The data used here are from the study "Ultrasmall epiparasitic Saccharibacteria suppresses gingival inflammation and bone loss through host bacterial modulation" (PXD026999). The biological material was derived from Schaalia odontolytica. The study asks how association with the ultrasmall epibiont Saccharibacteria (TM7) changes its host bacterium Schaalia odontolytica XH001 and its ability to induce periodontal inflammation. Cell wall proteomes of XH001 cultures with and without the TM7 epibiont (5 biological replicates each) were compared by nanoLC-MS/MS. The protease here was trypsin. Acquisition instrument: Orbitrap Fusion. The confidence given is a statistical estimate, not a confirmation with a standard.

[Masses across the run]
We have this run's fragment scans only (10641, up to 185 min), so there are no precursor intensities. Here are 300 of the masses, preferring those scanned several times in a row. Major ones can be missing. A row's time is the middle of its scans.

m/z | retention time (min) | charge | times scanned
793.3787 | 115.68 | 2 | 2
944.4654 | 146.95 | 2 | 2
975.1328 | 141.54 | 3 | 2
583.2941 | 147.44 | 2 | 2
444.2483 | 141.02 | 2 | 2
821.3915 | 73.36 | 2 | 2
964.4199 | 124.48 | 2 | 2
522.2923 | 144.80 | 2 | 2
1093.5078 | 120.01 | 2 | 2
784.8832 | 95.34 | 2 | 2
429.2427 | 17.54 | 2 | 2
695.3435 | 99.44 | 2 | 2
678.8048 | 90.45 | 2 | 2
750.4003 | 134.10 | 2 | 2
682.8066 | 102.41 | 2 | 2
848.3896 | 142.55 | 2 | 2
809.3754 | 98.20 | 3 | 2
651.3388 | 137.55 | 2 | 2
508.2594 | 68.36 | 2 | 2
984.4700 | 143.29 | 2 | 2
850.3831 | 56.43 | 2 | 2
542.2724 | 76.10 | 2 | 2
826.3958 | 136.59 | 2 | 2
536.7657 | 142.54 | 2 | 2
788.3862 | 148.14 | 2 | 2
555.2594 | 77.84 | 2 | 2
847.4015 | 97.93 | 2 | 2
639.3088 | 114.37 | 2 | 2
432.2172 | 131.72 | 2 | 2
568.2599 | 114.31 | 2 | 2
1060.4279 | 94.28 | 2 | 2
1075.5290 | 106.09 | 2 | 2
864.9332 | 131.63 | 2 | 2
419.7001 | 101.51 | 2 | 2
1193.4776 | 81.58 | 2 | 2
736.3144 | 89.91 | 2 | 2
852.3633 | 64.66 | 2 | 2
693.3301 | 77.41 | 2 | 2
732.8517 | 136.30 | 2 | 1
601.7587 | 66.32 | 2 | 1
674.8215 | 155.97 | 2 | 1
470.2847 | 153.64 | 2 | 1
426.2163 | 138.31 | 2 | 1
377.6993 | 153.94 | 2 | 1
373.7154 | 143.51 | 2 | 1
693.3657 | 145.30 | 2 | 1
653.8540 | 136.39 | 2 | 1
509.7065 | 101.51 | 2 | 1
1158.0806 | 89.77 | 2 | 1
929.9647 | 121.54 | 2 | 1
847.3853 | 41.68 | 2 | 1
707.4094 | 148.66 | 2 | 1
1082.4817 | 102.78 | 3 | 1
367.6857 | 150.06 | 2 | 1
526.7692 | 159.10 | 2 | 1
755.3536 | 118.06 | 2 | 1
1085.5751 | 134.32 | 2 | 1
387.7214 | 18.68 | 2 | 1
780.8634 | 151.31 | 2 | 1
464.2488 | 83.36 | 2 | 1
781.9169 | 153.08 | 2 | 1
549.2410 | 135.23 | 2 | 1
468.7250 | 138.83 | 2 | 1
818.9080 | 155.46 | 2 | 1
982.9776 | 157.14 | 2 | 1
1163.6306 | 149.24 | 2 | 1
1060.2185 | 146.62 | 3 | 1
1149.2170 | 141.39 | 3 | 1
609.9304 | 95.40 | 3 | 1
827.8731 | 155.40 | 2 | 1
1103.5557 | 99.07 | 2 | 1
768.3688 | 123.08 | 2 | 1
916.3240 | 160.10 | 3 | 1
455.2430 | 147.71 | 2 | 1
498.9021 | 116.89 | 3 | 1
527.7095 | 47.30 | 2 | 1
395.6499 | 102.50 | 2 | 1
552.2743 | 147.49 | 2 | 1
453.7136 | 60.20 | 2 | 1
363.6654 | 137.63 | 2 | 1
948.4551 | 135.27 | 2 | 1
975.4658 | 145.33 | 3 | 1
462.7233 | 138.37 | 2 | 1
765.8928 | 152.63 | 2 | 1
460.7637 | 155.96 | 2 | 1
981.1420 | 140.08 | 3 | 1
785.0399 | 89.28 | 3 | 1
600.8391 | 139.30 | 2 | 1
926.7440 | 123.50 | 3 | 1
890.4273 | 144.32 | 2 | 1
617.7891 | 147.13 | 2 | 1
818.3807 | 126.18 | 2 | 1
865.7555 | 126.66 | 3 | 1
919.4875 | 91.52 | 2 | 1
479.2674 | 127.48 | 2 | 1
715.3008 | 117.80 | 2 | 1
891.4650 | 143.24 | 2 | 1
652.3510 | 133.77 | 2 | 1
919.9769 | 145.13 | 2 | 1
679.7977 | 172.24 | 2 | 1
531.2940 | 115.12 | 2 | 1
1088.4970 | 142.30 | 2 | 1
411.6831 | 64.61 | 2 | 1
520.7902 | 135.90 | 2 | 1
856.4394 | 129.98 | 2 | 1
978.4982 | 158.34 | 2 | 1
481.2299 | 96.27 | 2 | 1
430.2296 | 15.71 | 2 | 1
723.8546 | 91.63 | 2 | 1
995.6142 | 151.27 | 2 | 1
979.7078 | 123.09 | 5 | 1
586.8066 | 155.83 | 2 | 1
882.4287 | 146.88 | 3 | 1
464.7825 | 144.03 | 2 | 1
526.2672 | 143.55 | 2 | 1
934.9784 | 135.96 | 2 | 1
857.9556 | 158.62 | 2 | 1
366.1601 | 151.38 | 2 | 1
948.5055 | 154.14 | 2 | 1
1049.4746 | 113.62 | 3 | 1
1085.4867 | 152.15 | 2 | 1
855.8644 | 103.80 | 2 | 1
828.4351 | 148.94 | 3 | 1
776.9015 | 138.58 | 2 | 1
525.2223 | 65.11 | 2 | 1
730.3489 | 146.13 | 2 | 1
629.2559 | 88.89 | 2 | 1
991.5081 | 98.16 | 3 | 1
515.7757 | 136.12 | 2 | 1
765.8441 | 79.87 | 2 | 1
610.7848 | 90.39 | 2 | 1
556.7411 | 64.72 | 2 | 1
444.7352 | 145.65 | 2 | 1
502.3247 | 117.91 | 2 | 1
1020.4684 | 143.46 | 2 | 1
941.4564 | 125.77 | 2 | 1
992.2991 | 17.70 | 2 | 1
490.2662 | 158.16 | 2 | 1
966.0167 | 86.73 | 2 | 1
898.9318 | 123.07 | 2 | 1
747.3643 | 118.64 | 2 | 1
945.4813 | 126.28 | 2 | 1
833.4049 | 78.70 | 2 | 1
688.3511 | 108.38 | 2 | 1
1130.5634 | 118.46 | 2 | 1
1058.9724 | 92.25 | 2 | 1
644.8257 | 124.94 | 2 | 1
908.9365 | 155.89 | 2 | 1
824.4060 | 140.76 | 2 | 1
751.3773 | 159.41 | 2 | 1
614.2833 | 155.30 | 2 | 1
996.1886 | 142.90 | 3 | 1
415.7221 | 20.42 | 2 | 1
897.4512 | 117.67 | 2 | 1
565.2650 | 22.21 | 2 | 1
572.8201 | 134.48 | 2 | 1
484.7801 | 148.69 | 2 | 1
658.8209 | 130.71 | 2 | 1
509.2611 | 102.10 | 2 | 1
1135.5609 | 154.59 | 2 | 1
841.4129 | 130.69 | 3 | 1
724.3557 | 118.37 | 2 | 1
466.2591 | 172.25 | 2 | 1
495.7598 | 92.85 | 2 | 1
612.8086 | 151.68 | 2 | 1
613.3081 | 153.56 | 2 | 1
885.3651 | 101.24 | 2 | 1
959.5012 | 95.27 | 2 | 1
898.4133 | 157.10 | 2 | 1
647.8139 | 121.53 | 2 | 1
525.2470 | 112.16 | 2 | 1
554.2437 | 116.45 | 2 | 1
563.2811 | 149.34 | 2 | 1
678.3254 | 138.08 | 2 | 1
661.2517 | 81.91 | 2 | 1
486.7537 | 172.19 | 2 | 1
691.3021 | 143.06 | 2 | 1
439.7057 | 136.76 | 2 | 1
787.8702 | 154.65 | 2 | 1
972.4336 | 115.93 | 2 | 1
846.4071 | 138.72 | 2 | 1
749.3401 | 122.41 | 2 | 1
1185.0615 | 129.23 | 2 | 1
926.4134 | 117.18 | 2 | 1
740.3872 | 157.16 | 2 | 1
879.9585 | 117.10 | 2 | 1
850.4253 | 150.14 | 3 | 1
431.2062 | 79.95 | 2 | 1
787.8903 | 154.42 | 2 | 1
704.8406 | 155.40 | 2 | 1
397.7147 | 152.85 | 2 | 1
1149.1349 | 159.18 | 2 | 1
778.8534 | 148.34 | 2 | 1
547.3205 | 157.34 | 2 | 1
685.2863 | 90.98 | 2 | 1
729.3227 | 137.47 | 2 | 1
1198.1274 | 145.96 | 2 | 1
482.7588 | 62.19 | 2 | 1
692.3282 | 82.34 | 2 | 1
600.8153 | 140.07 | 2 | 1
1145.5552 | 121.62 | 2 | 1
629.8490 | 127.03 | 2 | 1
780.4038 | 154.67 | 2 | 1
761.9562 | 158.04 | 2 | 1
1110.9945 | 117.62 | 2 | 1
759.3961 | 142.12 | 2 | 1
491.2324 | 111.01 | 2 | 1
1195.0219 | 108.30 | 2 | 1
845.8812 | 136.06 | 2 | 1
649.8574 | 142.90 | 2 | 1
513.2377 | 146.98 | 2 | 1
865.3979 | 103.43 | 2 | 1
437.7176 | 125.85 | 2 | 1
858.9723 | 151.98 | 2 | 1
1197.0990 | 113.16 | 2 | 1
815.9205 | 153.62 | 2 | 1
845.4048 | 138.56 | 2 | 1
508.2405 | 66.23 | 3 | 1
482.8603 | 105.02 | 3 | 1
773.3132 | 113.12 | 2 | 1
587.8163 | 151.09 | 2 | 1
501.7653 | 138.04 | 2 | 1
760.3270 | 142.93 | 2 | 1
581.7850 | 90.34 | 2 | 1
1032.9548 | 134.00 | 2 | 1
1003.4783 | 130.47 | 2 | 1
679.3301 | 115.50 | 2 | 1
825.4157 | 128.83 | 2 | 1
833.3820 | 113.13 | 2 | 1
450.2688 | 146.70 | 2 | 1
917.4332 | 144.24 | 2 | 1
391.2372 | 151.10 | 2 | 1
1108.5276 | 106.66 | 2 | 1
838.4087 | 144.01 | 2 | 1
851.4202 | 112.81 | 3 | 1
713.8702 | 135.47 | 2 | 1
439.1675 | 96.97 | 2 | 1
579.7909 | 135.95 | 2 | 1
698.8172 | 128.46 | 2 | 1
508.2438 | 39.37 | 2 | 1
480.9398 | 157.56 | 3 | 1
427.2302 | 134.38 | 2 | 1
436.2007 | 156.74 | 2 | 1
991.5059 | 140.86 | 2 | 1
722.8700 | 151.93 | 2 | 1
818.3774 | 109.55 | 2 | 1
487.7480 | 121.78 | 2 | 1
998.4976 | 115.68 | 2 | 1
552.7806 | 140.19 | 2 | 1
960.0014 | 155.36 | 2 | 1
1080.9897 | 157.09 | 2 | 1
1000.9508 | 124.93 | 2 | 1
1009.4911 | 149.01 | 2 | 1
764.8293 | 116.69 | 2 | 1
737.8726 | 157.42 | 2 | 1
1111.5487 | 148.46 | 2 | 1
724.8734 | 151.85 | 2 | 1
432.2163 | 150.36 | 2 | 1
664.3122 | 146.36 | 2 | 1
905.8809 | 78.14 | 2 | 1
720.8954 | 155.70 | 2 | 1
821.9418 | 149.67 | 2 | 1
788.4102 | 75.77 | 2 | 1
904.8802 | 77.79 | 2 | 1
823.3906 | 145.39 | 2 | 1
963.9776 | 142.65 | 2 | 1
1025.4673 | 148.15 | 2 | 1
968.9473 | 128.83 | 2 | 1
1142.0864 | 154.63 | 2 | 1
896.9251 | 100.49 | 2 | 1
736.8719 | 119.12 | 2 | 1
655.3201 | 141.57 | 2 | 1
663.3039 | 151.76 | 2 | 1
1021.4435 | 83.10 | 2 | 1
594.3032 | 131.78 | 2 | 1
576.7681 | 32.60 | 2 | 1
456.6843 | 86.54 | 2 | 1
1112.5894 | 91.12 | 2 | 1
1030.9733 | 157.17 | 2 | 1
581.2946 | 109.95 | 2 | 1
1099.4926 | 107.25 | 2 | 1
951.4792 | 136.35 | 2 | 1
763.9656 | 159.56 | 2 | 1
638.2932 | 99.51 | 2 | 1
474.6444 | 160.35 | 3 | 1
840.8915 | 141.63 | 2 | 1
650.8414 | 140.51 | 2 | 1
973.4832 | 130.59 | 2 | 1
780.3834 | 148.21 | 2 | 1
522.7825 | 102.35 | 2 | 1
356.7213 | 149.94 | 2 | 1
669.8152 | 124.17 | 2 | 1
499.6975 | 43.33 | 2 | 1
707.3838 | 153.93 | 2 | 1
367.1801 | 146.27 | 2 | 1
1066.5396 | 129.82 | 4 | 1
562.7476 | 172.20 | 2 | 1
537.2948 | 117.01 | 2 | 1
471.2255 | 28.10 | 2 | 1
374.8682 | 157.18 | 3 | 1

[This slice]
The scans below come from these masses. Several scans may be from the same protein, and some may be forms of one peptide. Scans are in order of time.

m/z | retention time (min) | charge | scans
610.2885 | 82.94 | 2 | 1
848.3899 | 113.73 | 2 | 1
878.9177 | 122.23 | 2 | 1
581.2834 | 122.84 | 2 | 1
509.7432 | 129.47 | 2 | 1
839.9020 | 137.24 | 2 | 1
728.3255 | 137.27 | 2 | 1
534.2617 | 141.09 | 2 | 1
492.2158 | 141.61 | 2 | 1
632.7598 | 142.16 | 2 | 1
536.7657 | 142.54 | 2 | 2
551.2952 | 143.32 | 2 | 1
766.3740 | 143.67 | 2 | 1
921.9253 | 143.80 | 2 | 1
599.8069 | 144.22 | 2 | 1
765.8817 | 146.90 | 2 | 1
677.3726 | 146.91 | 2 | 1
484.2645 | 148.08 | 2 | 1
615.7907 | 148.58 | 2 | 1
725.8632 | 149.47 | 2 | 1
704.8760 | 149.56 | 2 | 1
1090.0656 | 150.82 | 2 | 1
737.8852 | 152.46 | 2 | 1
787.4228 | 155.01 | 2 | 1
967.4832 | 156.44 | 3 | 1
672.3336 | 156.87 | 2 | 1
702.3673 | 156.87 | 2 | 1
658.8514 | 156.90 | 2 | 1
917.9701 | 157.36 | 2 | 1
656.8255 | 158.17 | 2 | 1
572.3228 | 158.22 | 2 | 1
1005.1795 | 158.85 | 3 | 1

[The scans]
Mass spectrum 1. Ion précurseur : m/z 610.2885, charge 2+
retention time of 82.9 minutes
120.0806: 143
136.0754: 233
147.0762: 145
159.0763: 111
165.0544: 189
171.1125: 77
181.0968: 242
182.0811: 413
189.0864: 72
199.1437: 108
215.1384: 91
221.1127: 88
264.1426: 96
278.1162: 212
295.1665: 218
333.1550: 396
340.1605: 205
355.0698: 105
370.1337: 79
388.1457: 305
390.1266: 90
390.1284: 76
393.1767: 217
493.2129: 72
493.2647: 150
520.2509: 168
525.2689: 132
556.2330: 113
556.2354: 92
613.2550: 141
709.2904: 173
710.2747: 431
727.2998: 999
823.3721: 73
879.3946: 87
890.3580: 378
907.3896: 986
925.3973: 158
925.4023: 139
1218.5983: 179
Best candidate: TGGGDPAGNPTLY
Conf.: high, 90%
From: Probable transcriptional regulatory protein APY09_08270 (APY09_08270, A0A0V8RR19)
Assigned peaks:
182.0811 → y1
295.1665 → y2
493.2647 → y4
159.0763 → b2
388.1457 → b5
556.2354 → b7
613.2550 → b8
727.2998 → b9
925.4023 → b11
370.1337 → b5-H2O
709.2904 → b9-H2O
710.2747 → b9-NH3
907.3896 → b11-H2O
215.1384 → internal TL
340.1605 → internal PAGN
136.0754 → imm Y

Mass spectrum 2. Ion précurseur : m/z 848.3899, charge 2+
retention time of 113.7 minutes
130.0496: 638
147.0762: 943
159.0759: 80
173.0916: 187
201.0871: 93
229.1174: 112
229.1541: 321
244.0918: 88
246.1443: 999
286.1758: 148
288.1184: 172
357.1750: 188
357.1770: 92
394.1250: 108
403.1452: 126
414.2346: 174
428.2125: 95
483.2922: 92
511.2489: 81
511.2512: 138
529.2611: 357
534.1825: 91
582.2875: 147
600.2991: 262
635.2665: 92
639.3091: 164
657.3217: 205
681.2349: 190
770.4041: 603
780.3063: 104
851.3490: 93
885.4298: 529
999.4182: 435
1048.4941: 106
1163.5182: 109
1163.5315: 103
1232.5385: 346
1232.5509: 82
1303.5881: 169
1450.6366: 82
Best candidate: TALQDAGIDYDSAEVQ
Conf.: very high, 99%
From: Probable transcriptional regulatory protein APY09_08270 (APY09_08270, A0A0V8RR19)
Assigned peaks:
147.0762 → y1
246.1443 → y2
173.0916 → b2
286.1758 → b3
414.2346 → b4
529.2611 → b5
600.2991 → b6
657.3217 → b7
770.4041 → b8
885.4298 → b9
1048.4941 → b10
1163.5182 → b11
1450.6366 → b14
130.0496 → y1-NH3
229.1174 → y2-NH3
357.1770 → y3-H2O
428.2125 → y4-H2O
511.2512 → b5-H2O
582.2875 → b6-H2O
639.3091 → b7-H2O
1232.5385 → b12-H2O
1303.5881 → b13-H2O
159.0759 → internal SA
201.0871 → internal AE
244.0918 → internal QD
288.1184 → internal SAE
394.1250 → internal DYD
403.1452 → internal DSAE

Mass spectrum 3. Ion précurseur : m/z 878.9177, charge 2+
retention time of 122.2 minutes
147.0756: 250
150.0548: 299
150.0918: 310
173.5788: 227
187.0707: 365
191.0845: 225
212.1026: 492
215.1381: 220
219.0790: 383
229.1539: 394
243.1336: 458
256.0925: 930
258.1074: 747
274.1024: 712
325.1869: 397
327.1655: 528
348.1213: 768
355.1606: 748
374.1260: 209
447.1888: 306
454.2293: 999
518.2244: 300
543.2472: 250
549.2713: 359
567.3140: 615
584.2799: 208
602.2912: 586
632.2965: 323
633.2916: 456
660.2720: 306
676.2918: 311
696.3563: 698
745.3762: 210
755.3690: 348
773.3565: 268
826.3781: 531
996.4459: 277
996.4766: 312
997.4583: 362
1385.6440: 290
Best candidate: ADSVPNLEIENGEIEGA
Conf.: moderate, 65%
From: ABC transporter permease (APY09_07425, A0A0V8RQB6), if the peptide is right
Assigned peaks:
147.0756 → y2
187.0707 → b2
274.1024 → b3
826.3781 → b8
258.1074 → y3-H2O
256.0925 → b3-H2O
355.1606 → b4-H2O
325.1869 → internal PNL
454.2293 → internal PNLE
567.3140 → internal PNLEI
696.3563 → internal PNLEIE

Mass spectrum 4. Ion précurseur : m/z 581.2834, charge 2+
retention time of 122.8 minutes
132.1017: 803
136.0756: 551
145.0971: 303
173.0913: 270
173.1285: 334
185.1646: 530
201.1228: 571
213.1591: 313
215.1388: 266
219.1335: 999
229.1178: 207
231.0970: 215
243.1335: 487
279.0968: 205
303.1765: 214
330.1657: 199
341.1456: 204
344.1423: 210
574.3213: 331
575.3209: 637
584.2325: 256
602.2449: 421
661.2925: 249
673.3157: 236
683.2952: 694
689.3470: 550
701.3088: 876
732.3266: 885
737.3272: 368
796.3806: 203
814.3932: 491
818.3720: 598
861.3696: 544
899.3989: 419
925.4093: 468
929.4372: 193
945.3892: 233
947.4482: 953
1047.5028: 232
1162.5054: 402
Best candidate: TAGQDEVIESL
Conf.: very high, 99%
From: Protein GrpE (grpE, A0A0V8RYD2)
Assigned peaks:
132.1017 → y1
219.1335 → y2
173.0913 → b2
602.2449 → b6
701.3088 → b7
814.3932 → b8
201.1228 → y2-H2O
330.1657 → y3-H2O
341.1456 → b4-NH3
584.2325 → b6-H2O
683.2952 → b7-H2O
796.3806 → b8-H2O
145.0971 → a2
673.3157 → a7
344.1423 → internal DEV

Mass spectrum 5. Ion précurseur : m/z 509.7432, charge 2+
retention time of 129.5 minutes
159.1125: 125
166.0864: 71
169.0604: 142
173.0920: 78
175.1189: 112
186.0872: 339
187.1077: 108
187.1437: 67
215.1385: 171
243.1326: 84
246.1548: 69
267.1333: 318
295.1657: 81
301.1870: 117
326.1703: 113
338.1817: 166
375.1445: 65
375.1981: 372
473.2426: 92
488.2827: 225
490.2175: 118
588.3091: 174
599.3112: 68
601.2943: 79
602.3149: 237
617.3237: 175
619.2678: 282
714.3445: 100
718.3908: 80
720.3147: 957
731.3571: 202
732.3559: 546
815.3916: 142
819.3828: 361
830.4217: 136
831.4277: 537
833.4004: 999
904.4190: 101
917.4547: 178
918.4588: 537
Best candidate: GQLTEDEAR
Conf.: high, 85%
Other candidates: GQLTDEEAR, very low, 15%
More than one peptide fits the precursor and some of the fragments.
From: Multifunctional oxoglutarate decarboxylase/oxoglutarate dehydrogenase thiamine pyrophosphate-binding subunit/dihydrolipoyllysine-residue succinyltransferase subunit (FOC40_08425, A0A857A7P8)
Assigned peaks (top candidate):
175.1189 → y1
246.1548 → y2
375.1981 → y3
619.2678 → y5
720.3147 → y6
833.4004 → y7
186.0872 → b2
815.3916 → y7-H2O
169.0604 → b2-NH3

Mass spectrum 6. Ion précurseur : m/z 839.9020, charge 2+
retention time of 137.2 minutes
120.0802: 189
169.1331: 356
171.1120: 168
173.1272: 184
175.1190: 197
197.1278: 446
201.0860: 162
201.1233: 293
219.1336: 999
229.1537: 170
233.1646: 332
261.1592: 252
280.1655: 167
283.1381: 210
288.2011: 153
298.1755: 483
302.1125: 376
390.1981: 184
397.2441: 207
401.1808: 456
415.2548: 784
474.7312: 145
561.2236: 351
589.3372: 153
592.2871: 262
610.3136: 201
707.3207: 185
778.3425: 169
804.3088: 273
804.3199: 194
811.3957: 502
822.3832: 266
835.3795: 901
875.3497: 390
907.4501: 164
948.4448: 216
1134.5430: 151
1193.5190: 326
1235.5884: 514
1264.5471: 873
Best candidate: LFEPANYDAGDAPVTV
Conf.: high, 90%
From: ABC transporter permease (APY09_07425, A0A0V8RQB6)
Assigned peaks:
219.1336 → y2
415.2548 → y4
261.1592 → b2
390.1981 → b3
1193.5190 → b11
1264.5471 → b12
201.1233 → y2-H2O
397.2441 → y4-H2O
233.1646 → a2
280.1655 → internal PVT-H2O
283.1381 → internal PAN
298.1755 → internal PVT
120.0802 → imm F

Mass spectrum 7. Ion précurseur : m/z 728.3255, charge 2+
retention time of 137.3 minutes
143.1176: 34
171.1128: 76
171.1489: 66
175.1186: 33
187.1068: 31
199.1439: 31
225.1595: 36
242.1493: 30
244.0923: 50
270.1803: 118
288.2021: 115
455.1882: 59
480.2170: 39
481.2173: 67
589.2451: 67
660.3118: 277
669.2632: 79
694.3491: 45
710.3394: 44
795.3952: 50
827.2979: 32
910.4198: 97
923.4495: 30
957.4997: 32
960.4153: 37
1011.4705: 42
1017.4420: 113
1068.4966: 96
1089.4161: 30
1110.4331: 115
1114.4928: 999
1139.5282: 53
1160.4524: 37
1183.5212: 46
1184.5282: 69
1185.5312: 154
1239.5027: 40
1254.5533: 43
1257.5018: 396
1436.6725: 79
Best candidate: EAADGTDTYELNR isolated at M+1
Conf.: high, 90%
From: ABC transporter permease (APY09_07425, A0A0V8RQB6)
Assigned peaks:
175.1186 → y1
694.3491 → y5
795.3952 → y6
910.4198 → y7
1011.4705 → y8
1068.4966 → y9
1183.5212 → y10
1254.5533 → y11
1184.5282 → y10 isotope

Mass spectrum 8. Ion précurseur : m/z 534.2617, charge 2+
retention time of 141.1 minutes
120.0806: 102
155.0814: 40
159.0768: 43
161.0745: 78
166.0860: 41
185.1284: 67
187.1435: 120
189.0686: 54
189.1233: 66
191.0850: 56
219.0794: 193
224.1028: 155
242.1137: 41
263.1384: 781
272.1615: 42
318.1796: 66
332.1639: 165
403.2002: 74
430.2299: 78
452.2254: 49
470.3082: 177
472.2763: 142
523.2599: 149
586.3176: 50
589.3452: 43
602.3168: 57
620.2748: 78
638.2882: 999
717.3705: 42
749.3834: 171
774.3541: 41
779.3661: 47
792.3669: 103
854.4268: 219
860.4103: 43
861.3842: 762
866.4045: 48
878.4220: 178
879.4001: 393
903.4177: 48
Best candidate: HGGSLADPGSVA
Conf.: high, 85%
From: Probable transcriptional regulatory protein APY09_08270 (APY09_08270, A0A0V8RR19)
Assigned peaks:
189.1233 → y2
430.2299 → y5
452.2254 → b5
523.2599 → b6
638.2882 → b7
792.3669 → b9
879.4001 → b10
620.2748 → b7-H2O
774.3541 → b9-H2O
861.3842 → b10-H2O
155.0814 → internal PG
185.1284 → internal LA
224.1028 → internal PGS-H2O
242.1137 → internal PGS
272.1615 → internal SLA

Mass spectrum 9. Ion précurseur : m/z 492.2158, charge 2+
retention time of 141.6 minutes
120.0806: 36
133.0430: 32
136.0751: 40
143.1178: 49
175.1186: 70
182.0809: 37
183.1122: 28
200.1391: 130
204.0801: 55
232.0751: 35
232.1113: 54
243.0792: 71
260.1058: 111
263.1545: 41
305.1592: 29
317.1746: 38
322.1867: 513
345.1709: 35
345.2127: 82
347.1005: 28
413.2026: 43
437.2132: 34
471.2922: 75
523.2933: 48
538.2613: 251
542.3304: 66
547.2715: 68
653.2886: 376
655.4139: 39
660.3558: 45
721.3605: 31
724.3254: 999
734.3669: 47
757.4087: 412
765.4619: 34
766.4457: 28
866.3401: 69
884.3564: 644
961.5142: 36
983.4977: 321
Best candidate: VC[Carbamidomethyl]ADTDFR
Conf.: very high, 99%
From: ABC transporter permease (APY09_07425, A0A0V8RQB6)
Assigned peaks:
175.1186 → y1
322.1867 → y2
437.2132 → y3
538.2613 → y4
653.2886 → y5
724.3254 → y6
884.3564 → y7
260.1058 → b2
305.1592 → y2-NH3
866.3401 → y7-H2O
232.1113 → a2
204.0801 → internal C[Carbamidomethyl]A-CO
232.0751 → internal C[Carbamidomethyl]A
347.1005 → internal C[Carbamidomethyl]AD
120.0806 → imm F
133.0430 → imm C(cam)

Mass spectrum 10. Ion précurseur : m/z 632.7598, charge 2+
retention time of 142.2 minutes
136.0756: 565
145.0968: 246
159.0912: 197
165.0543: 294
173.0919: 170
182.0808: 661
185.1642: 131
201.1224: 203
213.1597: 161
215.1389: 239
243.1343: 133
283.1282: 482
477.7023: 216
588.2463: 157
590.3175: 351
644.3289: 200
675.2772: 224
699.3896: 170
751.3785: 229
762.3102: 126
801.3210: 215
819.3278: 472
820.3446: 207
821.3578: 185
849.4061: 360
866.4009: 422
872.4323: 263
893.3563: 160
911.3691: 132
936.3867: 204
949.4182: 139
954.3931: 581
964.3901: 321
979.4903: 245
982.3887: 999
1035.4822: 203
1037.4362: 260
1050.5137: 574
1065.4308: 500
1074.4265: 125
Best candidate: TAYDHSSGYTY
Conf.: very high, 99%
From: MFS transporter permease (APY09_05110, A0A0V8RS58)
Assigned peaks:
182.0808 → y1
283.1282 → y2
173.0919 → b2
588.2463 → b5
675.2772 → b6
762.3102 → b7
819.3278 → b8
982.3887 → b9
1074.4265 → y9-H2O
801.3210 → b8-H2O
964.3901 → b9-H2O
1065.4308 → b10-H2O
145.0968 → a2
954.3931 → a9
136.0756 → imm Y

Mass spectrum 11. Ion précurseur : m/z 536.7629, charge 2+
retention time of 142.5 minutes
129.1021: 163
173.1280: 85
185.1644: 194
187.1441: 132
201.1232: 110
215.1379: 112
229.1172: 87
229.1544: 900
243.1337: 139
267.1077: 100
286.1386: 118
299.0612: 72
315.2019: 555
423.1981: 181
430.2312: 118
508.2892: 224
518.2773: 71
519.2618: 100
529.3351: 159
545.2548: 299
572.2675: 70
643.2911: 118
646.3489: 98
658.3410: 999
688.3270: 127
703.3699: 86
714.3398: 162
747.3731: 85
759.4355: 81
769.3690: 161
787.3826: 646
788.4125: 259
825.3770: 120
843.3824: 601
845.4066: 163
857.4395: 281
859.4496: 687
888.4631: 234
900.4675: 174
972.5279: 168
Best candidate: GDLELDDPAK
Conf.: very high, 99%
From: dTDP-glucose 4,6-dehydratase (rfbB, A0A857A7E6)
Assigned peaks:
315.2019 → y3
430.2312 → y4
545.2548 → y5
658.3410 → y6
787.3826 → y7
900.4675 → y8
286.1386 → b3
643.2911 → b6
129.1021 → y1-H2O
201.1232 → y2-NH3
769.3690 → y7-H2O

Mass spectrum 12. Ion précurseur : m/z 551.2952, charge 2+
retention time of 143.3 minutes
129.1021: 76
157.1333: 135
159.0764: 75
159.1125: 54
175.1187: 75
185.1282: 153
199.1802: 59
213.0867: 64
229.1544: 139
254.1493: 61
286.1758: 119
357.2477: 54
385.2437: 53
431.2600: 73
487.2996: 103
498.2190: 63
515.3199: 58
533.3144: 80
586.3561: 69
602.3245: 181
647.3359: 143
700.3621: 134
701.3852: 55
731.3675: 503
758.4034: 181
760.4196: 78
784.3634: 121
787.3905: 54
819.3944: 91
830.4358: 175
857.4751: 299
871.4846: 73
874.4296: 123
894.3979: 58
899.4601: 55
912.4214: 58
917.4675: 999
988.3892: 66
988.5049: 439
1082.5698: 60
Best candidate: IASVEDQLAR
Conf.: high, 90%
From: Protein GrpE (grpE, A0A0V8RYD2)
Assigned peaks:
175.1187 → y1
487.2996 → y4
602.3245 → y5
731.3675 → y6
830.4358 → y7
917.4675 → y8
988.5049 → y9
185.1282 → b2
899.4601 → y8-H2O
254.1493 → b3-H2O
157.1333 → a2
159.0764 → internal AS

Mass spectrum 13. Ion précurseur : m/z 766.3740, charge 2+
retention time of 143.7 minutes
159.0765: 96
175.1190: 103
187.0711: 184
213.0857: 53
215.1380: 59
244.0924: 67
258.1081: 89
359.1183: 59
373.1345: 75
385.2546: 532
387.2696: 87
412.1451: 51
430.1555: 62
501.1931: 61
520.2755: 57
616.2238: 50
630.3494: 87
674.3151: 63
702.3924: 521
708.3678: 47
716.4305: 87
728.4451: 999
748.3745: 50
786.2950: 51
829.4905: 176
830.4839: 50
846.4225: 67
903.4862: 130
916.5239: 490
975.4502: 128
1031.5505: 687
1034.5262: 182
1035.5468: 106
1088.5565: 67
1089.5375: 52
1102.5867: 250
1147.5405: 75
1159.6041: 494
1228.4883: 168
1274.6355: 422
Best candidate: N[Deamidated]AADGADSTPFVPLR
Conf.: very high, 98%
From: MFS transporter permease (APY09_05110, A0A0V8RS58)
Assigned peaks:
175.1190 → y1
385.2546 → y3
728.4451 → y6
829.4905 → y7
916.5239 → y8
1031.5505 → y9
1102.5867 → y10
1159.6041 → y11
1274.6355 → y12
187.0711 → b2
258.1081 → b3
373.1345 → b4
430.1555 → b5
501.1931 → b6
616.2238 → b7
412.1451 → b5-H2O
786.2950 → b9-H2O
159.0765 → a2
244.0924 → internal ADG
359.1183 → internal DGAD

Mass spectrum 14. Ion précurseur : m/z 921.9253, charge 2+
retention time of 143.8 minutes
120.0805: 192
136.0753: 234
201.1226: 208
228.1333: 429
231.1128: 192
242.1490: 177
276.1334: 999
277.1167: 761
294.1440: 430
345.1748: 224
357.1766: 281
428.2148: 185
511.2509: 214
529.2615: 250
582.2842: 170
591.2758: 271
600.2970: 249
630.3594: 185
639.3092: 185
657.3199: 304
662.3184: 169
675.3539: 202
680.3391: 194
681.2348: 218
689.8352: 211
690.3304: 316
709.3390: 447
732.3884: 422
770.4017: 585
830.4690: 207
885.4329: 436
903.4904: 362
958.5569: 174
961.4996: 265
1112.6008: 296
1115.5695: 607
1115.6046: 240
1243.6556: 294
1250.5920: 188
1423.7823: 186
Relative to scan 2, the neutral mass is about 147.07 Da heavier. The peaks in common include that scan's b5, b6, b7, b8 and b9. Moved by the same mass: that scan's y1 to 294.1440 (y2 here).
Best candidate: TALQDAGIDYDSAEVQF
Conf.: high, 90%
From: Probable transcriptional regulatory protein APY09_08270 (APY09_08270, A0A0V8RR19)
Assigned peaks:
294.1440 → y2
529.2615 → b5
600.2970 → b6
657.3199 → b7
770.4017 → b8
885.4329 → b9
276.1334 → y2-H2O
277.1167 → y2-NH3
662.3184 → y6-H2O
511.2509 → b5-H2O
582.2842 → b6-H2O
639.3092 → b7-H2O
242.1490 → internal AGI
357.1766 → internal LQD
428.2148 → internal ALQD
120.0805 → imm F
136.0753 → imm Y

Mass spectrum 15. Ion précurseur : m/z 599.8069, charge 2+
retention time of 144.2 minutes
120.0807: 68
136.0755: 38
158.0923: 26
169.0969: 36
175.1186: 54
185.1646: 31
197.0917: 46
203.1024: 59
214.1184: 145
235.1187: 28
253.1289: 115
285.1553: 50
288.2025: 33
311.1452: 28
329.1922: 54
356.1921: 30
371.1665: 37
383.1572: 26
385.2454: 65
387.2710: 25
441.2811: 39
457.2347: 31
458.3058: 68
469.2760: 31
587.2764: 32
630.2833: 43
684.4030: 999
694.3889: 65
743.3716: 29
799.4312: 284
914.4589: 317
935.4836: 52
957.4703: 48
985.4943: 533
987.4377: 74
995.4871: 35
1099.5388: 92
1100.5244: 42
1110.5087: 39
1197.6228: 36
Best candidate: VNADDPEAVIR
Conf.: very high, 99%
From: Multifunctional oxoglutarate decarboxylase/oxoglutarate dehydrogenase thiamine pyrophosphate-binding subunit/dihydrolipoyllysine-residue succinyltransferase subunit (FOC40_08425, A0A857A7P8)
Assigned peaks:
175.1186 → y1
288.2025 → y2
387.2710 → y3
458.3058 → y4
684.4030 → y6
799.4312 → y7
914.4589 → y8
985.4943 → y9
1099.5388 → y10
214.1184 → b2
285.1553 → b3
158.0923 → y1-NH3
441.2811 → y4-NH3
197.0917 → b2-NH3
383.1572 → b4-NH3

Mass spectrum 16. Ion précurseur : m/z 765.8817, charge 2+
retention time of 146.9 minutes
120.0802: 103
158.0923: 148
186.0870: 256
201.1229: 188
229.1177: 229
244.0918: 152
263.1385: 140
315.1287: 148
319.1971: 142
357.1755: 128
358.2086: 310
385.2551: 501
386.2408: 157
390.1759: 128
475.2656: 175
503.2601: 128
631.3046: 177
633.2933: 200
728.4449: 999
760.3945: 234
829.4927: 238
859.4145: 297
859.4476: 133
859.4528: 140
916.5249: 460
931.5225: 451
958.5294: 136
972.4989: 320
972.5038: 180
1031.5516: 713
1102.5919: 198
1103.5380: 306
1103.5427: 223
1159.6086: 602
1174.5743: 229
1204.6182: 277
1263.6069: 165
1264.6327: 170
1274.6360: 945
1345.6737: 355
Compared with scan 13, this peptide measures about 0.98 Da lighter. Shared peaks include scan 13's y3, y6, y7, y8, y9, y10, y11 and y12. Shifted by that mass: that scan's b2 to 186.0870.
Best candidate: NAADGADSTPFVPLR
Conf.: very high, 99%
From: MFS transporter permease (APY09_05110, A0A0V8RS58)
Assigned peaks:
385.2551 → y3
728.4449 → y6
829.4927 → y7
916.5249 → y8
1031.5516 → y9
1102.5919 → y10
1159.6086 → y11
1274.6360 → y12
1345.6737 → y13
186.0870 → b2
158.0923 → a2
244.0918 → internal ADG
315.1287 → internal AADG
120.0802 → imm F

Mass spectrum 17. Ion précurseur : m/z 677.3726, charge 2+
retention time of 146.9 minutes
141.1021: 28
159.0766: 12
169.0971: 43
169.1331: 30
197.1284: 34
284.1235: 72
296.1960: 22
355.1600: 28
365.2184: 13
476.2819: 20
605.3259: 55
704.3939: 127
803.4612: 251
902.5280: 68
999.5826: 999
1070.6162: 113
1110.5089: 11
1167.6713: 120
Best candidate: DAPAPVVVETVTR
Conf.: very high, 99%
From: ABC transporter permease (APY09_07425, A0A0V8RQB6)
Assigned peaks:
476.2819 → y4
605.3259 → y5
704.3939 → y6
803.4612 → y7
902.5280 → y8
999.5826 → y9
1070.6162 → y10
1167.6713 → y11
284.1235 → b3
355.1600 → b4
159.0766 → a2
141.1021 → internal AP-CO
169.0971 → internal AP
169.1331 → internal PV-CO
197.1284 → internal PV
296.1960 → internal PVV
365.2184 → internal PAPV

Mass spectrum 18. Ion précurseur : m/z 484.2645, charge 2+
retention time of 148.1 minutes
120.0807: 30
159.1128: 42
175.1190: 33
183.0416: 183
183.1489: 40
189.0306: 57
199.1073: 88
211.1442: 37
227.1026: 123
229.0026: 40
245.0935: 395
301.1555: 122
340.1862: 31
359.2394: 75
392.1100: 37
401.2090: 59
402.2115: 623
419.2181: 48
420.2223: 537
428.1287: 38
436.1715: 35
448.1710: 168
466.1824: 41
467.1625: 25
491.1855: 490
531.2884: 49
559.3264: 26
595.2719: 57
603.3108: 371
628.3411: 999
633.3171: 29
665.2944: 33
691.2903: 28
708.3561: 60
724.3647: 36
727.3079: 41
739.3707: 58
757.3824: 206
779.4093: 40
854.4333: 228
Best candidate: LPEPGDIAR
Conf.: very high, 99%
From: Coenzyme A biosynthesis bifunctional protein CoaBC (coaBC, A0A0V8RQE8)
Assigned peaks:
175.1190 → y1
359.2394 → y3
531.2884 → y5
628.3411 → y6
757.3824 → y7
854.4333 → y8
211.1442 → b2
340.1862 → b3
739.3707 → y7-H2O
183.1489 → a2

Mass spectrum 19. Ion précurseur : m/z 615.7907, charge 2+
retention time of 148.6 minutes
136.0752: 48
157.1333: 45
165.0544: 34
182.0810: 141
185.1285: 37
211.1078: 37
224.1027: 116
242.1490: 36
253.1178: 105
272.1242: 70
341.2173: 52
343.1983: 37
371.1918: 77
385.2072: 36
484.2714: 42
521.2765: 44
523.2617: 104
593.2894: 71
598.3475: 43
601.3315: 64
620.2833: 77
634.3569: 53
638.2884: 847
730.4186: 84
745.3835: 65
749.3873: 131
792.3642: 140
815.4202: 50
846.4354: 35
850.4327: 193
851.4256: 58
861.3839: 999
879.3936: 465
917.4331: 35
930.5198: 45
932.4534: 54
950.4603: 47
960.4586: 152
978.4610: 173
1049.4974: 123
Relative to scan 8, this peptide measures about 163.06 Da heavier. Recurring here: that scan's b6, b7, b9 and b10. Shifted by that mass: that scan's y5 to 593.2894 (y6 here).
Best candidate: HGGSLADPGSVAY
Conf.: very high, 99%
From: Probable transcriptional regulatory protein APY09_08270 (APY09_08270, A0A0V8RR19)
Assigned peaks:
182.0810 → y1
253.1178 → y2
593.2894 → y6
523.2617 → b6
638.2884 → b7
792.3642 → b9
879.3936 → b10
978.4610 → b11
1049.4974 → b12
620.2833 → b7-H2O
861.3839 → b10-H2O
960.4586 → b11-H2O
157.1333 → internal LA-CO
185.1285 → internal LA
136.0752 → imm Y

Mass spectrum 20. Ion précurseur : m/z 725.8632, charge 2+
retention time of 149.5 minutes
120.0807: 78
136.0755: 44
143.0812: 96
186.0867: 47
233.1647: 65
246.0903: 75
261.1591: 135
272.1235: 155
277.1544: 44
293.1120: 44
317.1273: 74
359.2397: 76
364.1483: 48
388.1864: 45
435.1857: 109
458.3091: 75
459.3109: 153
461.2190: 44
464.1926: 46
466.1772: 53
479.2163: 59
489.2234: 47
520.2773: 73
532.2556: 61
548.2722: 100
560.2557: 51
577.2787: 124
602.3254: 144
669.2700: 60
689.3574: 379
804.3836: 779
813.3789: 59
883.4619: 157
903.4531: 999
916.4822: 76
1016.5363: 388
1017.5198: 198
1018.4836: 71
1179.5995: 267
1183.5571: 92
Best candidate: AAEYLVDSGADIAR
Conf.: very high, 99%
From: Fructose-2,6-bisphosphatase (APY09_04310, A0A0V8RZS0)
Assigned peaks:
359.2397 → y3
602.3254 → y6
689.3574 → y7
804.3836 → y8
903.4531 → y9
1016.5363 → y10
1179.5995 → y11
143.0812 → b2
272.1235 → b3
435.1857 → b4
548.2722 → b5
520.2773 → a5
277.1544 → internal YL
293.1120 → internal EY
364.1483 → internal AEY
136.0755 → imm Y

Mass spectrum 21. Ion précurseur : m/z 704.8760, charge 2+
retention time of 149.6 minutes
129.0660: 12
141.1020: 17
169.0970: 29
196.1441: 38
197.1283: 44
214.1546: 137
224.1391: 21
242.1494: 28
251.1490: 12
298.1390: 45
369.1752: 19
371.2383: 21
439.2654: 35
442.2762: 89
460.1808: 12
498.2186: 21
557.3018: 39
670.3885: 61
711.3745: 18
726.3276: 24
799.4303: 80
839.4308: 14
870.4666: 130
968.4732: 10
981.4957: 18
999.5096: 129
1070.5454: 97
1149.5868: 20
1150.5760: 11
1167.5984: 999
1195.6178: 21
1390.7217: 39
Best candidate: QIPAEAELDAPVR
Conf.: very high, 99%
From: ABC transporter permease (APY09_07425, A0A0V8RQB6)
Assigned peaks:
371.2383 → y3
442.2762 → y4
557.3018 → y5
670.3885 → y6
799.4303 → y7
870.4666 → y8
999.5096 → y9
1070.5454 → y10
1167.5984 → y11
242.1494 → b2
981.4957 → y9-H2O
1149.5868 → y11-H2O
1150.5760 → y11-NH3
224.1391 → b2-H2O
214.1546 → a2
141.1020 → internal PA-CO
169.0970 → internal PA
197.1283 → internal PV
298.1390 → internal PAE
369.1752 → internal PAEA
498.2186 → internal PAEAE

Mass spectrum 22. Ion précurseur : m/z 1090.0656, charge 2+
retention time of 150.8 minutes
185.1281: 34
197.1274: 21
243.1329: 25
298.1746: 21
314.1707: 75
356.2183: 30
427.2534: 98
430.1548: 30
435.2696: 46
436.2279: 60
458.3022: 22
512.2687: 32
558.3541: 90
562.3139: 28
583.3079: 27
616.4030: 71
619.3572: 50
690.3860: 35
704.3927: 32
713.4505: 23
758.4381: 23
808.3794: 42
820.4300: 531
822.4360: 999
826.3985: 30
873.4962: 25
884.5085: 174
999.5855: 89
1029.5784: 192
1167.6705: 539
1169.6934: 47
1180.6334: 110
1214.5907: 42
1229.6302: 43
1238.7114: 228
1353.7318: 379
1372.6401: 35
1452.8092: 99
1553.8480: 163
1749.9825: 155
Relative to scan 17, the neutral mass is about 825.39 Da heavier. The peaks in common include scan 17's y6, y9 and y11.
Best candidate: DAGDAPVTVDAPAPVVVETVTR
Conf.: high, 90%
From: ABC transporter permease (APY09_07425, A0A0V8RQB6)
Assigned peaks:
704.3927 → y6
999.5855 → y9
1167.6705 → y11
1238.7114 → y12
1353.7318 → y13
1452.8092 → y14
1553.8480 → y15
1749.9825 → y17
430.1548 → b5
826.3985 → b9
884.5085 → y8-H2O
808.3794 → b9-H2O
197.1274 → internal PV
298.1746 → internal PVT
427.2534 → internal VVVE
512.2687 → internal PVTVD
583.3079 → internal PVTVDA

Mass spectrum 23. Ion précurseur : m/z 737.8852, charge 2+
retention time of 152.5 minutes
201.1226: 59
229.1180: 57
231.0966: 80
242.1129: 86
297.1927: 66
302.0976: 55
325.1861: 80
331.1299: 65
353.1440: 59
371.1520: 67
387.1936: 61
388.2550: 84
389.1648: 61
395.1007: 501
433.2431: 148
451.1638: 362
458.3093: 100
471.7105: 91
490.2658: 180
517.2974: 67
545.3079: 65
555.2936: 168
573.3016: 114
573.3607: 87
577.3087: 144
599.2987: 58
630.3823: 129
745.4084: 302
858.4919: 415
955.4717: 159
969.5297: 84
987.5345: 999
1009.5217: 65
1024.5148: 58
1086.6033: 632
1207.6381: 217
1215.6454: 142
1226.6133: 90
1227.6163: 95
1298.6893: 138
Best candidate: ASTEVELDLEGALK
Conf.: very high, 99%
From: Probable transcriptional regulatory protein APY09_08270 (APY09_08270, A0A0V8RR19)
Assigned peaks:
388.2550 → y4
517.2974 → y5
630.3823 → y6
745.4084 → y7
858.4919 → y8
987.5345 → y9
1086.6033 → y10
1215.6454 → y11
389.1648 → b4
969.5297 → y9-H2O
1298.6893 → y12-H2O
242.1129 → b3-H2O
371.1520 → b4-H2O
201.1226 → internal EV-CO
229.1180 → internal EV
231.0966 → internal TE

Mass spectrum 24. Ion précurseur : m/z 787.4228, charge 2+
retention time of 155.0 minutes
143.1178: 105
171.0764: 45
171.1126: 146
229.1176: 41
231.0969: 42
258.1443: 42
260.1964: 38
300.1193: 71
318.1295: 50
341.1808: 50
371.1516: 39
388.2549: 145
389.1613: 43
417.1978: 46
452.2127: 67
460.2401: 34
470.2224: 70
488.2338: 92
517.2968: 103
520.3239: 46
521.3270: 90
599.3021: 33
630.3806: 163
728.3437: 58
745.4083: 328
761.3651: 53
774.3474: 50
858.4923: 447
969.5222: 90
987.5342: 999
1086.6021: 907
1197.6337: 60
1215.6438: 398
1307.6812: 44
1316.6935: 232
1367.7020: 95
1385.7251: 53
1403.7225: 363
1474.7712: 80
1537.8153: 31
Against scan 23, this peptide measures about 99.08 Da heavier. Recurring here: scan 23's y4, y5, y6, y7, y8, y9, y10 and y11. Shifted by that mass: that scan's b4 to 488.2338 (b5 here).
Best candidate: VASTEVELDLEGALK
Conf.: very high, 99%
From: Probable transcriptional regulatory protein APY09_08270 (APY09_08270, A0A0V8RR19)
Assigned peaks:
260.1964 → y2
388.2549 → y4
517.2968 → y5
630.3806 → y6
745.4083 → y7
858.4923 → y8
987.5342 → y9
1086.6021 → y10
1215.6438 → y11
1316.6935 → y12
1403.7225 → y13
1474.7712 → y14
171.1126 → b2
258.1443 → b3
488.2338 → b5
969.5222 → y9-H2O
1197.6337 → y11-H2O
1385.7251 → y13-H2O
341.1808 → b4-H2O
470.2224 → b5-H2O
143.1178 → a2
460.2401 → a5
229.1176 → internal EV
231.0969 → internal TE
300.1193 → internal STE-H2O
318.1295 → internal STE
417.1978 → internal STEV

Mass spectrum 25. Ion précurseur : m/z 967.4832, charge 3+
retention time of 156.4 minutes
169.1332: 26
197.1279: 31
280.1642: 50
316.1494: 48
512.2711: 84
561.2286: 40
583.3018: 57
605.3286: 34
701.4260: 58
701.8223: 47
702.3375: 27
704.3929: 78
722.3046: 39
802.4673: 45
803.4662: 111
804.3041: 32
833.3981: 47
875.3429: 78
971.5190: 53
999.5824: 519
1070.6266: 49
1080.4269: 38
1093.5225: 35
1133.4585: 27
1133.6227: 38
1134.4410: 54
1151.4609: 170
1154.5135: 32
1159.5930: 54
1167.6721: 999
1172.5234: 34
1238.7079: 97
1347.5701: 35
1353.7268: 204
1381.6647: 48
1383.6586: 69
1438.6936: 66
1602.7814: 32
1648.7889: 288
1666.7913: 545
Relative to scan 22, this peptide measures about 721.31 Da heavier. Shared peaks include scan 22's y6, y9, y11, y12 and y13. Moved by the same mass: that scan's b5 to 1151.4609 (b11 here).
Best candidate: FEPANYDAGDAPVTVDAPAPVVVETVTR
Conf.: high, 90%
From: ABC transporter permease (APY09_07425, A0A0V8RQB6)
Assigned peaks:
605.3286 → y5
704.3929 → y6
803.4662 → y7
999.5824 → y9
1070.6266 → y10
1167.6721 → y11
1238.7079 → y12
1353.7268 → y13
722.3046 → b6
1080.4269 → b10
1151.4609 → b11
1347.5701 → b13
1133.4585 → b11-H2O
1134.4410 → b11-NH3
169.1332 → internal PV-CO
197.1279 → internal PV
316.1494 → internal TVD
512.2711 → internal PVTVD
561.2286 → internal PANYD

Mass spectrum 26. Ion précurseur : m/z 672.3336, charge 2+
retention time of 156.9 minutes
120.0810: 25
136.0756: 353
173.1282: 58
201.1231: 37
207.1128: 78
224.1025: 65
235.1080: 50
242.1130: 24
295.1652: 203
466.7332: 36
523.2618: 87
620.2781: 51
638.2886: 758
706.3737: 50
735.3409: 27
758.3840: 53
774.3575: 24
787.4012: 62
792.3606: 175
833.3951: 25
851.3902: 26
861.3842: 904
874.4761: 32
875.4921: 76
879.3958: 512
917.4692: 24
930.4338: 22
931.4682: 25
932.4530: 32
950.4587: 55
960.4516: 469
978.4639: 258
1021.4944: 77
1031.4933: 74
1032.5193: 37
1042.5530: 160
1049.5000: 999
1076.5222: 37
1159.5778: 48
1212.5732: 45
Relative to scan 19, this peptide measures about 113.09 Da heavier. Shared peaks include that scan's b6, b7, b9, b10, b11 and b12. Moved by the same mass: that scan's y1 to 295.1652 (y2 here), y6 to 706.3737 (y7 here).
Best candidate: HGGSLADPGSVAYL
Conf.: very high, 99%
From: Probable transcriptional regulatory protein APY09_08270 (APY09_08270, A0A0V8RR19)
Assigned peaks:
295.1652 → y2
706.3737 → y7
523.2618 → b6
638.2886 → b7
735.3409 → b8
792.3606 → b9
879.3958 → b10
978.4639 → b11
1049.5000 → b12
1212.5732 → b13
620.2781 → b7-H2O
774.3575 → b9-H2O
861.3842 → b10-H2O
960.4516 → b11-H2O
1031.4933 → b12-H2O
173.1282 → internal SL-CO
201.1231 → internal SL
207.1128 → internal AY-CO
224.1025 → internal PGS-H2O
235.1080 → internal AY
242.1130 → internal PGS
136.0756 → imm Y

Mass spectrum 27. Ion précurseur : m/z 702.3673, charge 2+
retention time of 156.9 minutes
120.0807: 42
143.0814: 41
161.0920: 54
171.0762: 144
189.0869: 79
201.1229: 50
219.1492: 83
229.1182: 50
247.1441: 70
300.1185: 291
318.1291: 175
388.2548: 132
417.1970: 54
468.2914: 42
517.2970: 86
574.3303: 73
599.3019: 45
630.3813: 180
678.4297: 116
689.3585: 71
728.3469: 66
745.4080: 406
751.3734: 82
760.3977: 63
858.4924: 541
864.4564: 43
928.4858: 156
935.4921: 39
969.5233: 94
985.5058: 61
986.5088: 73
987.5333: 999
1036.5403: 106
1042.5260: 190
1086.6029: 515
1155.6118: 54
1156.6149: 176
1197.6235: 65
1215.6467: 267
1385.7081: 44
Relative to scan 23, this peptide measures about 71.04 Da lighter. Recurring here: scan 23's y4, y5, y6, y7, y8, y9, y10 and y11. Shifted by that mass: scan 23's b4 to 318.1291 (b3 here).
Best candidate: STEVELDLEGALK
Conf.: very high, 99%
From: Probable transcriptional regulatory protein APY09_08270 (APY09_08270, A0A0V8RR19)
Assigned peaks:
388.2548 → y4
517.2970 → y5
630.3813 → y6
745.4080 → y7
858.4924 → y8
987.5333 → y9
1086.6029 → y10
1215.6467 → y11
189.0869 → b2
318.1291 → b3
417.1970 → b4
969.5233 → y9-H2O
1197.6235 → y11-H2O
171.0762 → b2-H2O
300.1185 → b3-H2O
161.0920 → a2
201.1229 → internal EV-CO
229.1182 → internal EV

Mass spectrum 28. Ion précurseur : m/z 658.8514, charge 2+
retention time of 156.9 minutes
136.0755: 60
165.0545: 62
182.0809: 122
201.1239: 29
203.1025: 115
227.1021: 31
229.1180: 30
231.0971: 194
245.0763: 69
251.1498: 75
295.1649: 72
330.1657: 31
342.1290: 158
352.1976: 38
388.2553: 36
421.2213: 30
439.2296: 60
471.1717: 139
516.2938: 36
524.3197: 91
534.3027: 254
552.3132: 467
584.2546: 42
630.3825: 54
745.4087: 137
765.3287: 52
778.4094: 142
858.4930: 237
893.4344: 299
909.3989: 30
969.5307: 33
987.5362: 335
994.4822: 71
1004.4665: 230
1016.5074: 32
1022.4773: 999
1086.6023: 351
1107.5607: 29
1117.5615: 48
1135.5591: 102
Against scan 27, this peptide measures about 87.03 Da lighter. The peaks in common include that scan's y4, y6, y7, y8, y9 and y10. Shifted by that mass: that scan's b3 to 231.0971 (b2 here), b4 to 330.1657 (b3 here).
Best candidate: TEVELDLEGALK
Conf.: very high, 99%
From: Probable transcriptional regulatory protein APY09_08270 (APY09_08270, A0A0V8RR19)
Assigned peaks:
388.2553 → y4
630.3825 → y6
745.4087 → y7
858.4930 → y8
987.5362 → y9
1086.6023 → y10
231.0971 → b2
330.1657 → b3
969.5307 → y9-H2O
203.1025 → a2

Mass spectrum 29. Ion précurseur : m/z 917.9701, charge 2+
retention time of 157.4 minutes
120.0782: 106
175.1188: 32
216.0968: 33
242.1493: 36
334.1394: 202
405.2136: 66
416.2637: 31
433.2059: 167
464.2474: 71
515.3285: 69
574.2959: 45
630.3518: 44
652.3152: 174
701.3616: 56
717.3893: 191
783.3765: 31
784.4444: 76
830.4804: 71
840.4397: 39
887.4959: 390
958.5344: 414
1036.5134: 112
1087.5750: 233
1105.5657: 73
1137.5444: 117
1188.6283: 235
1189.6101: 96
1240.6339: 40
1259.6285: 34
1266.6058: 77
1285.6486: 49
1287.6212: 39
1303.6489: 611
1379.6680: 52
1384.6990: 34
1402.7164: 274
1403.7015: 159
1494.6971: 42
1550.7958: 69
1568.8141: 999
Best candidate: GALVDLETGEYIGDQVR
Conf.: high, 85%
From: ROK family protein (CYJ22_04120, A0A2I1I0C7)
Assigned peaks:
175.1188 → y1
574.2959 → y5
1036.5134 → y9
1137.5444 → y10
1266.6058 → y11
1379.6680 → y12
1494.6971 → y13
242.1493 → b3

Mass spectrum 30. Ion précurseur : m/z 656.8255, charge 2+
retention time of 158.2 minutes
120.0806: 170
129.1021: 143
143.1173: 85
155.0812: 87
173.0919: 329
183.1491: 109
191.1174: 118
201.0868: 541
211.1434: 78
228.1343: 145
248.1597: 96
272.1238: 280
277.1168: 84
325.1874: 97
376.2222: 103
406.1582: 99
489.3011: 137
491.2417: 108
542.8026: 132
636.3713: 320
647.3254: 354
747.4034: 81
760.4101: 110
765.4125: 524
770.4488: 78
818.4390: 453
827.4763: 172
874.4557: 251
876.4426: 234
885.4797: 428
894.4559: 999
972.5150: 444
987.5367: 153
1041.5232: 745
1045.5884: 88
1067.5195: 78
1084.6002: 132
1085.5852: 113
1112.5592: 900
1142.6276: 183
Best candidate: AEAFEEFLQTK
Conf.: very high, 99%
From: Multifunctional oxoglutarate decarboxylase/oxoglutarate dehydrogenase thiamine pyrophosphate-binding subunit/dihydrolipoyllysine-residue succinyltransferase subunit (FOC40_08425, A0A857A7P8)
Assigned peaks:
248.1597 → y2
376.2222 → y3
489.3011 → y4
636.3713 → y5
765.4125 → y6
894.4559 → y7
1041.5232 → y8
1112.5592 → y9
201.0868 → b2
272.1238 → b3
129.1021 → y1-H2O
747.4034 → y6-H2O
876.4426 → y7-H2O
173.0919 → a2
277.1168 → internal FE
406.1582 → internal FEE
120.0806 → imm F

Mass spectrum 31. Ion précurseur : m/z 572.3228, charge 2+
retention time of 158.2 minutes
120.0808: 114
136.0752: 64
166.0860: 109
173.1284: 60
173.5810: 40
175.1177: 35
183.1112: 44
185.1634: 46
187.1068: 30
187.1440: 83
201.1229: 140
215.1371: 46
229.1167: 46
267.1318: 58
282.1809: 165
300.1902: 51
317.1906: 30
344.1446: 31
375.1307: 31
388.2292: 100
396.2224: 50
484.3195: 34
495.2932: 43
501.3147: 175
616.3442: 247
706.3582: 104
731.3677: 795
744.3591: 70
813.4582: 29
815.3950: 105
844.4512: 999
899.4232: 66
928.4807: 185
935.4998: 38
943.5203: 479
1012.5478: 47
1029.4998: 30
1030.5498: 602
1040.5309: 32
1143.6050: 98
Best candidate: ISVLDDIAAAR
Conf.: very high, 99%
From: Protein GrpE (grpE, A0A0V8RYD2)
Assigned peaks:
175.1177 → y1
317.1906 → y3
388.2292 → y4
501.3147 → y5
616.3442 → y6
731.3677 → y7
844.4512 → y8
943.5203 → y9
1030.5498 → y10
201.1229 → b2
300.1902 → b3
1012.5478 → y10-H2O
183.1112 → b2-H2O
282.1809 → b3-H2O
173.1284 → a2
187.1068 → internal SV
229.1167 → internal LD
344.1446 → internal LDD

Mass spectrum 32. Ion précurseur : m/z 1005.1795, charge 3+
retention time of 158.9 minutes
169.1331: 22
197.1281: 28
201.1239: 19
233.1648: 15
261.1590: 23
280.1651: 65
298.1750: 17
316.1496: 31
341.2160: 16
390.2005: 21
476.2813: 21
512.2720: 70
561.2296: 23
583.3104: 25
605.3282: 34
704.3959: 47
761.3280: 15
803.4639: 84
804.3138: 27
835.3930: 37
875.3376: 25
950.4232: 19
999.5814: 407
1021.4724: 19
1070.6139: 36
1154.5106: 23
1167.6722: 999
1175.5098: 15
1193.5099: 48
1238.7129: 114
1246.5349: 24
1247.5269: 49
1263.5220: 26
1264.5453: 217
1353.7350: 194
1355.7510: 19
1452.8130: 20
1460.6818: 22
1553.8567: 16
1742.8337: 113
Compared with scan 25, this peptide measures about 113.09 Da heavier. Recurring here: scan 25's y5, y6, y7, y9, y10, y11, y12 and y13. Moved by the same mass: that scan's b6 to 835.3930 (b7 here), b10 to 1193.5099 (b11 here), b11 to 1264.5453 (b12 here), b13 to 1460.6818 (b14 here).
Best candidate: LFEPANYDAGDAPVTVDAPAPVVVETVTR
Conf.: very high, 99%
From: ABC transporter permease (APY09_07425, A0A0V8RQB6)
Assigned peaks:
476.2813 → y4
605.3282 → y5
704.3959 → y6
803.4639 → y7
999.5814 → y9
1070.6139 → y10
1167.6722 → y11
1238.7129 → y12
1353.7350 → y13
1452.8130 → y14
1553.8567 → y15
261.1590 → b2
390.2005 → b3
835.3930 → b7
950.4232 → b8
1021.4724 → b9
1193.5099 → b11
1264.5453 → b12
1460.6818 → b14
1175.5098 → b11-H2O
1246.5349 → b12-H2O
1247.5269 → b12-NH3
233.1648 → a2
169.1331 → internal PV-CO
197.1281 → internal PV
201.1239 → internal VT
280.1651 → internal PVT-H2O
298.1750 → internal PVT
316.1496 → internal TVD
512.2720 → internal PVTVD
561.2296 → internal PANYD
583.3104 → internal PVTVDA

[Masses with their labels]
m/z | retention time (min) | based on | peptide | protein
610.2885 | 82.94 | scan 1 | TGGGDPAGNPTLY | Probable transcriptional regulatory protein APY09_08270 (A0A0V8RR19)
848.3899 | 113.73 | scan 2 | TALQDAGIDYDSAEVQ | Probable transcriptional regulatory protein APY09_08270 (A0A0V8RR19)
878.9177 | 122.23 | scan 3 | ADSVPNLEIENGEIEGA (uncertain) | ABC transporter permease (A0A0V8RQB6), if the peptide is right
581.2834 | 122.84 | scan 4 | TAGQDEVIESL | grpE
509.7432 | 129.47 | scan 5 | GQLTEDEAR | Multifunctional oxoglutarate decarboxylase/oxoglutarate dehydrogenase thiamine pyrophosphate-binding subunit/dihydrolipoyllysine-residue succinyltransferase subunit (A0A857A7P8)
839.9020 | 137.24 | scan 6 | LFEPANYDAGDAPVTV | ABC transporter permease (A0A0V8RQB6)
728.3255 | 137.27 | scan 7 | EAADGTDTYELNR isolated at M+1 | ABC transporter permease (A0A0V8RQB6)
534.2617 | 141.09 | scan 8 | HGGSLADPGSVA | Probable transcriptional regulatory protein APY09_08270 (A0A0V8RR19)
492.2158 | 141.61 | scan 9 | VC[Carbamidomethyl]ADTDFR | ABC transporter permease (A0A0V8RQB6)
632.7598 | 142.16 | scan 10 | TAYDHSSGYTY | MFS transporter permease (A0A0V8RS58)
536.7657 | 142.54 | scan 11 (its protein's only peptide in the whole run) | GDLELDDPAK | rfbB (rests on one peptide)
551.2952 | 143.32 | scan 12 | IASVEDQLAR | grpE
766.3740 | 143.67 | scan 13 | N[Deamidated]AADGADSTPFVPLR | MFS transporter permease (A0A0V8RS58)
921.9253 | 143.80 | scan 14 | TALQDAGIDYDSAEVQF | Probable transcriptional regulatory protein APY09_08270 (A0A0V8RR19)
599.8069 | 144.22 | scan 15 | VNADDPEAVIR | Multifunctional oxoglutarate decarboxylase/oxoglutarate dehydrogenase thiamine pyrophosphate-binding subunit/dihydrolipoyllysine-residue succinyltransferase subunit (A0A857A7P8)
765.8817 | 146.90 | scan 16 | NAADGADSTPFVPLR | MFS transporter permease (A0A0V8RS58)
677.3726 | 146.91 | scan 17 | DAPAPVVVETVTR | ABC transporter permease (A0A0V8RQB6)
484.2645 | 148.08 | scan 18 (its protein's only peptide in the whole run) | LPEPGDIAR | coaBC (rests on one peptide)
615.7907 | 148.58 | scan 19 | HGGSLADPGSVAY | Probable transcriptional regulatory protein APY09_08270 (A0A0V8RR19)
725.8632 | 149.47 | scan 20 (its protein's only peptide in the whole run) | AAEYLVDSGADIAR | Fructose-2,6-bisphosphatase (A0A0V8RZS0) (rests on one peptide)
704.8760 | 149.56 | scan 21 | QIPAEAELDAPVR | ABC transporter permease (A0A0V8RQB6)
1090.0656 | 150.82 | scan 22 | DAGDAPVTVDAPAPVVVETVTR | ABC transporter permease (A0A0V8RQB6)
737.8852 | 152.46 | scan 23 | ASTEVELDLEGALK | Probable transcriptional regulatory protein APY09_08270 (A0A0V8RR19)
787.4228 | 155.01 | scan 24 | VASTEVELDLEGALK | Probable transcriptional regulatory protein APY09_08270 (A0A0V8RR19)
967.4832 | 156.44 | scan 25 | FEPANYDAGDAPVTVDAPAPVVVETVTR | ABC transporter permease (A0A0V8RQB6)
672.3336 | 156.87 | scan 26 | HGGSLADPGSVAYL | Probable transcriptional regulatory protein APY09_08270 (A0A0V8RR19)
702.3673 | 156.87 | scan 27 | STEVELDLEGALK | Probable transcriptional regulatory protein APY09_08270 (A0A0V8RR19)
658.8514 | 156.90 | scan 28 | TEVELDLEGALK | Probable transcriptional regulatory protein APY09_08270 (A0A0V8RR19)
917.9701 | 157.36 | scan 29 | GALVDLETGEYIGDQVR | ROK family protein (A0A2I1I0C7)
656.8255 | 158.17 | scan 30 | AEAFEEFLQTK | Multifunctional oxoglutarate decarboxylase/oxoglutarate dehydrogenase thiamine pyrophosphate-binding subunit/dihydrolipoyllysine-residue succinyltransferase subunit (A0A857A7P8)
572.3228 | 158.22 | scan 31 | ISVLDDIAAAR | grpE
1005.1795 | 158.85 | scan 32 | LFEPANYDAGDAPVTVDAPAPVVVETVTR | ABC transporter permease (A0A0V8RQB6)

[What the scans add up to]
- Scans 1, 2, 8, 14, 19, 23, 24, 26, 27 and 28: 10 peptides of Probable transcriptional regulatory protein APY09_08270 (APY09_08270, A0A0V8RR19). These scans cover residues 38-50, 121-134 and 187-218 of its 253 residues.
- Scans 4, 12 and 31: 3 peptides of Protein GrpE (grpE, A0A0V8RYD2). These scans cover residues 76-85 and 113-134 of its 218 residues.
- Scans 5, 15 and 30: 3 peptides of Multifunctional oxoglutarate decarboxylase/oxoglutarate dehydrogenase thiamine pyrophosphate-binding subunit/dihydrolipoyllysine-residue succinyltransferase subunit (FOC40_08425, A0A857A7P8). These scans cover residues 556-566, 769-779 and 842-850 of its 1304 residues.
- Scans 6, 7, 9, 17, 21, 22, 25 and 32: 8 peptides of ABC transporter permease (APY09_07425, A0A0V8RQB6). These scans cover residues 61-89, 119-131, 225-232 and 292-304 of its 396 residues. Scan 3 may belong here too.
- Scans 10, 13 and 16: 2 peptides of MFS transporter permease (APY09_05110, A0A0V8RS58). These scans cover residues 2-12 and 128-142 of its 197 residues.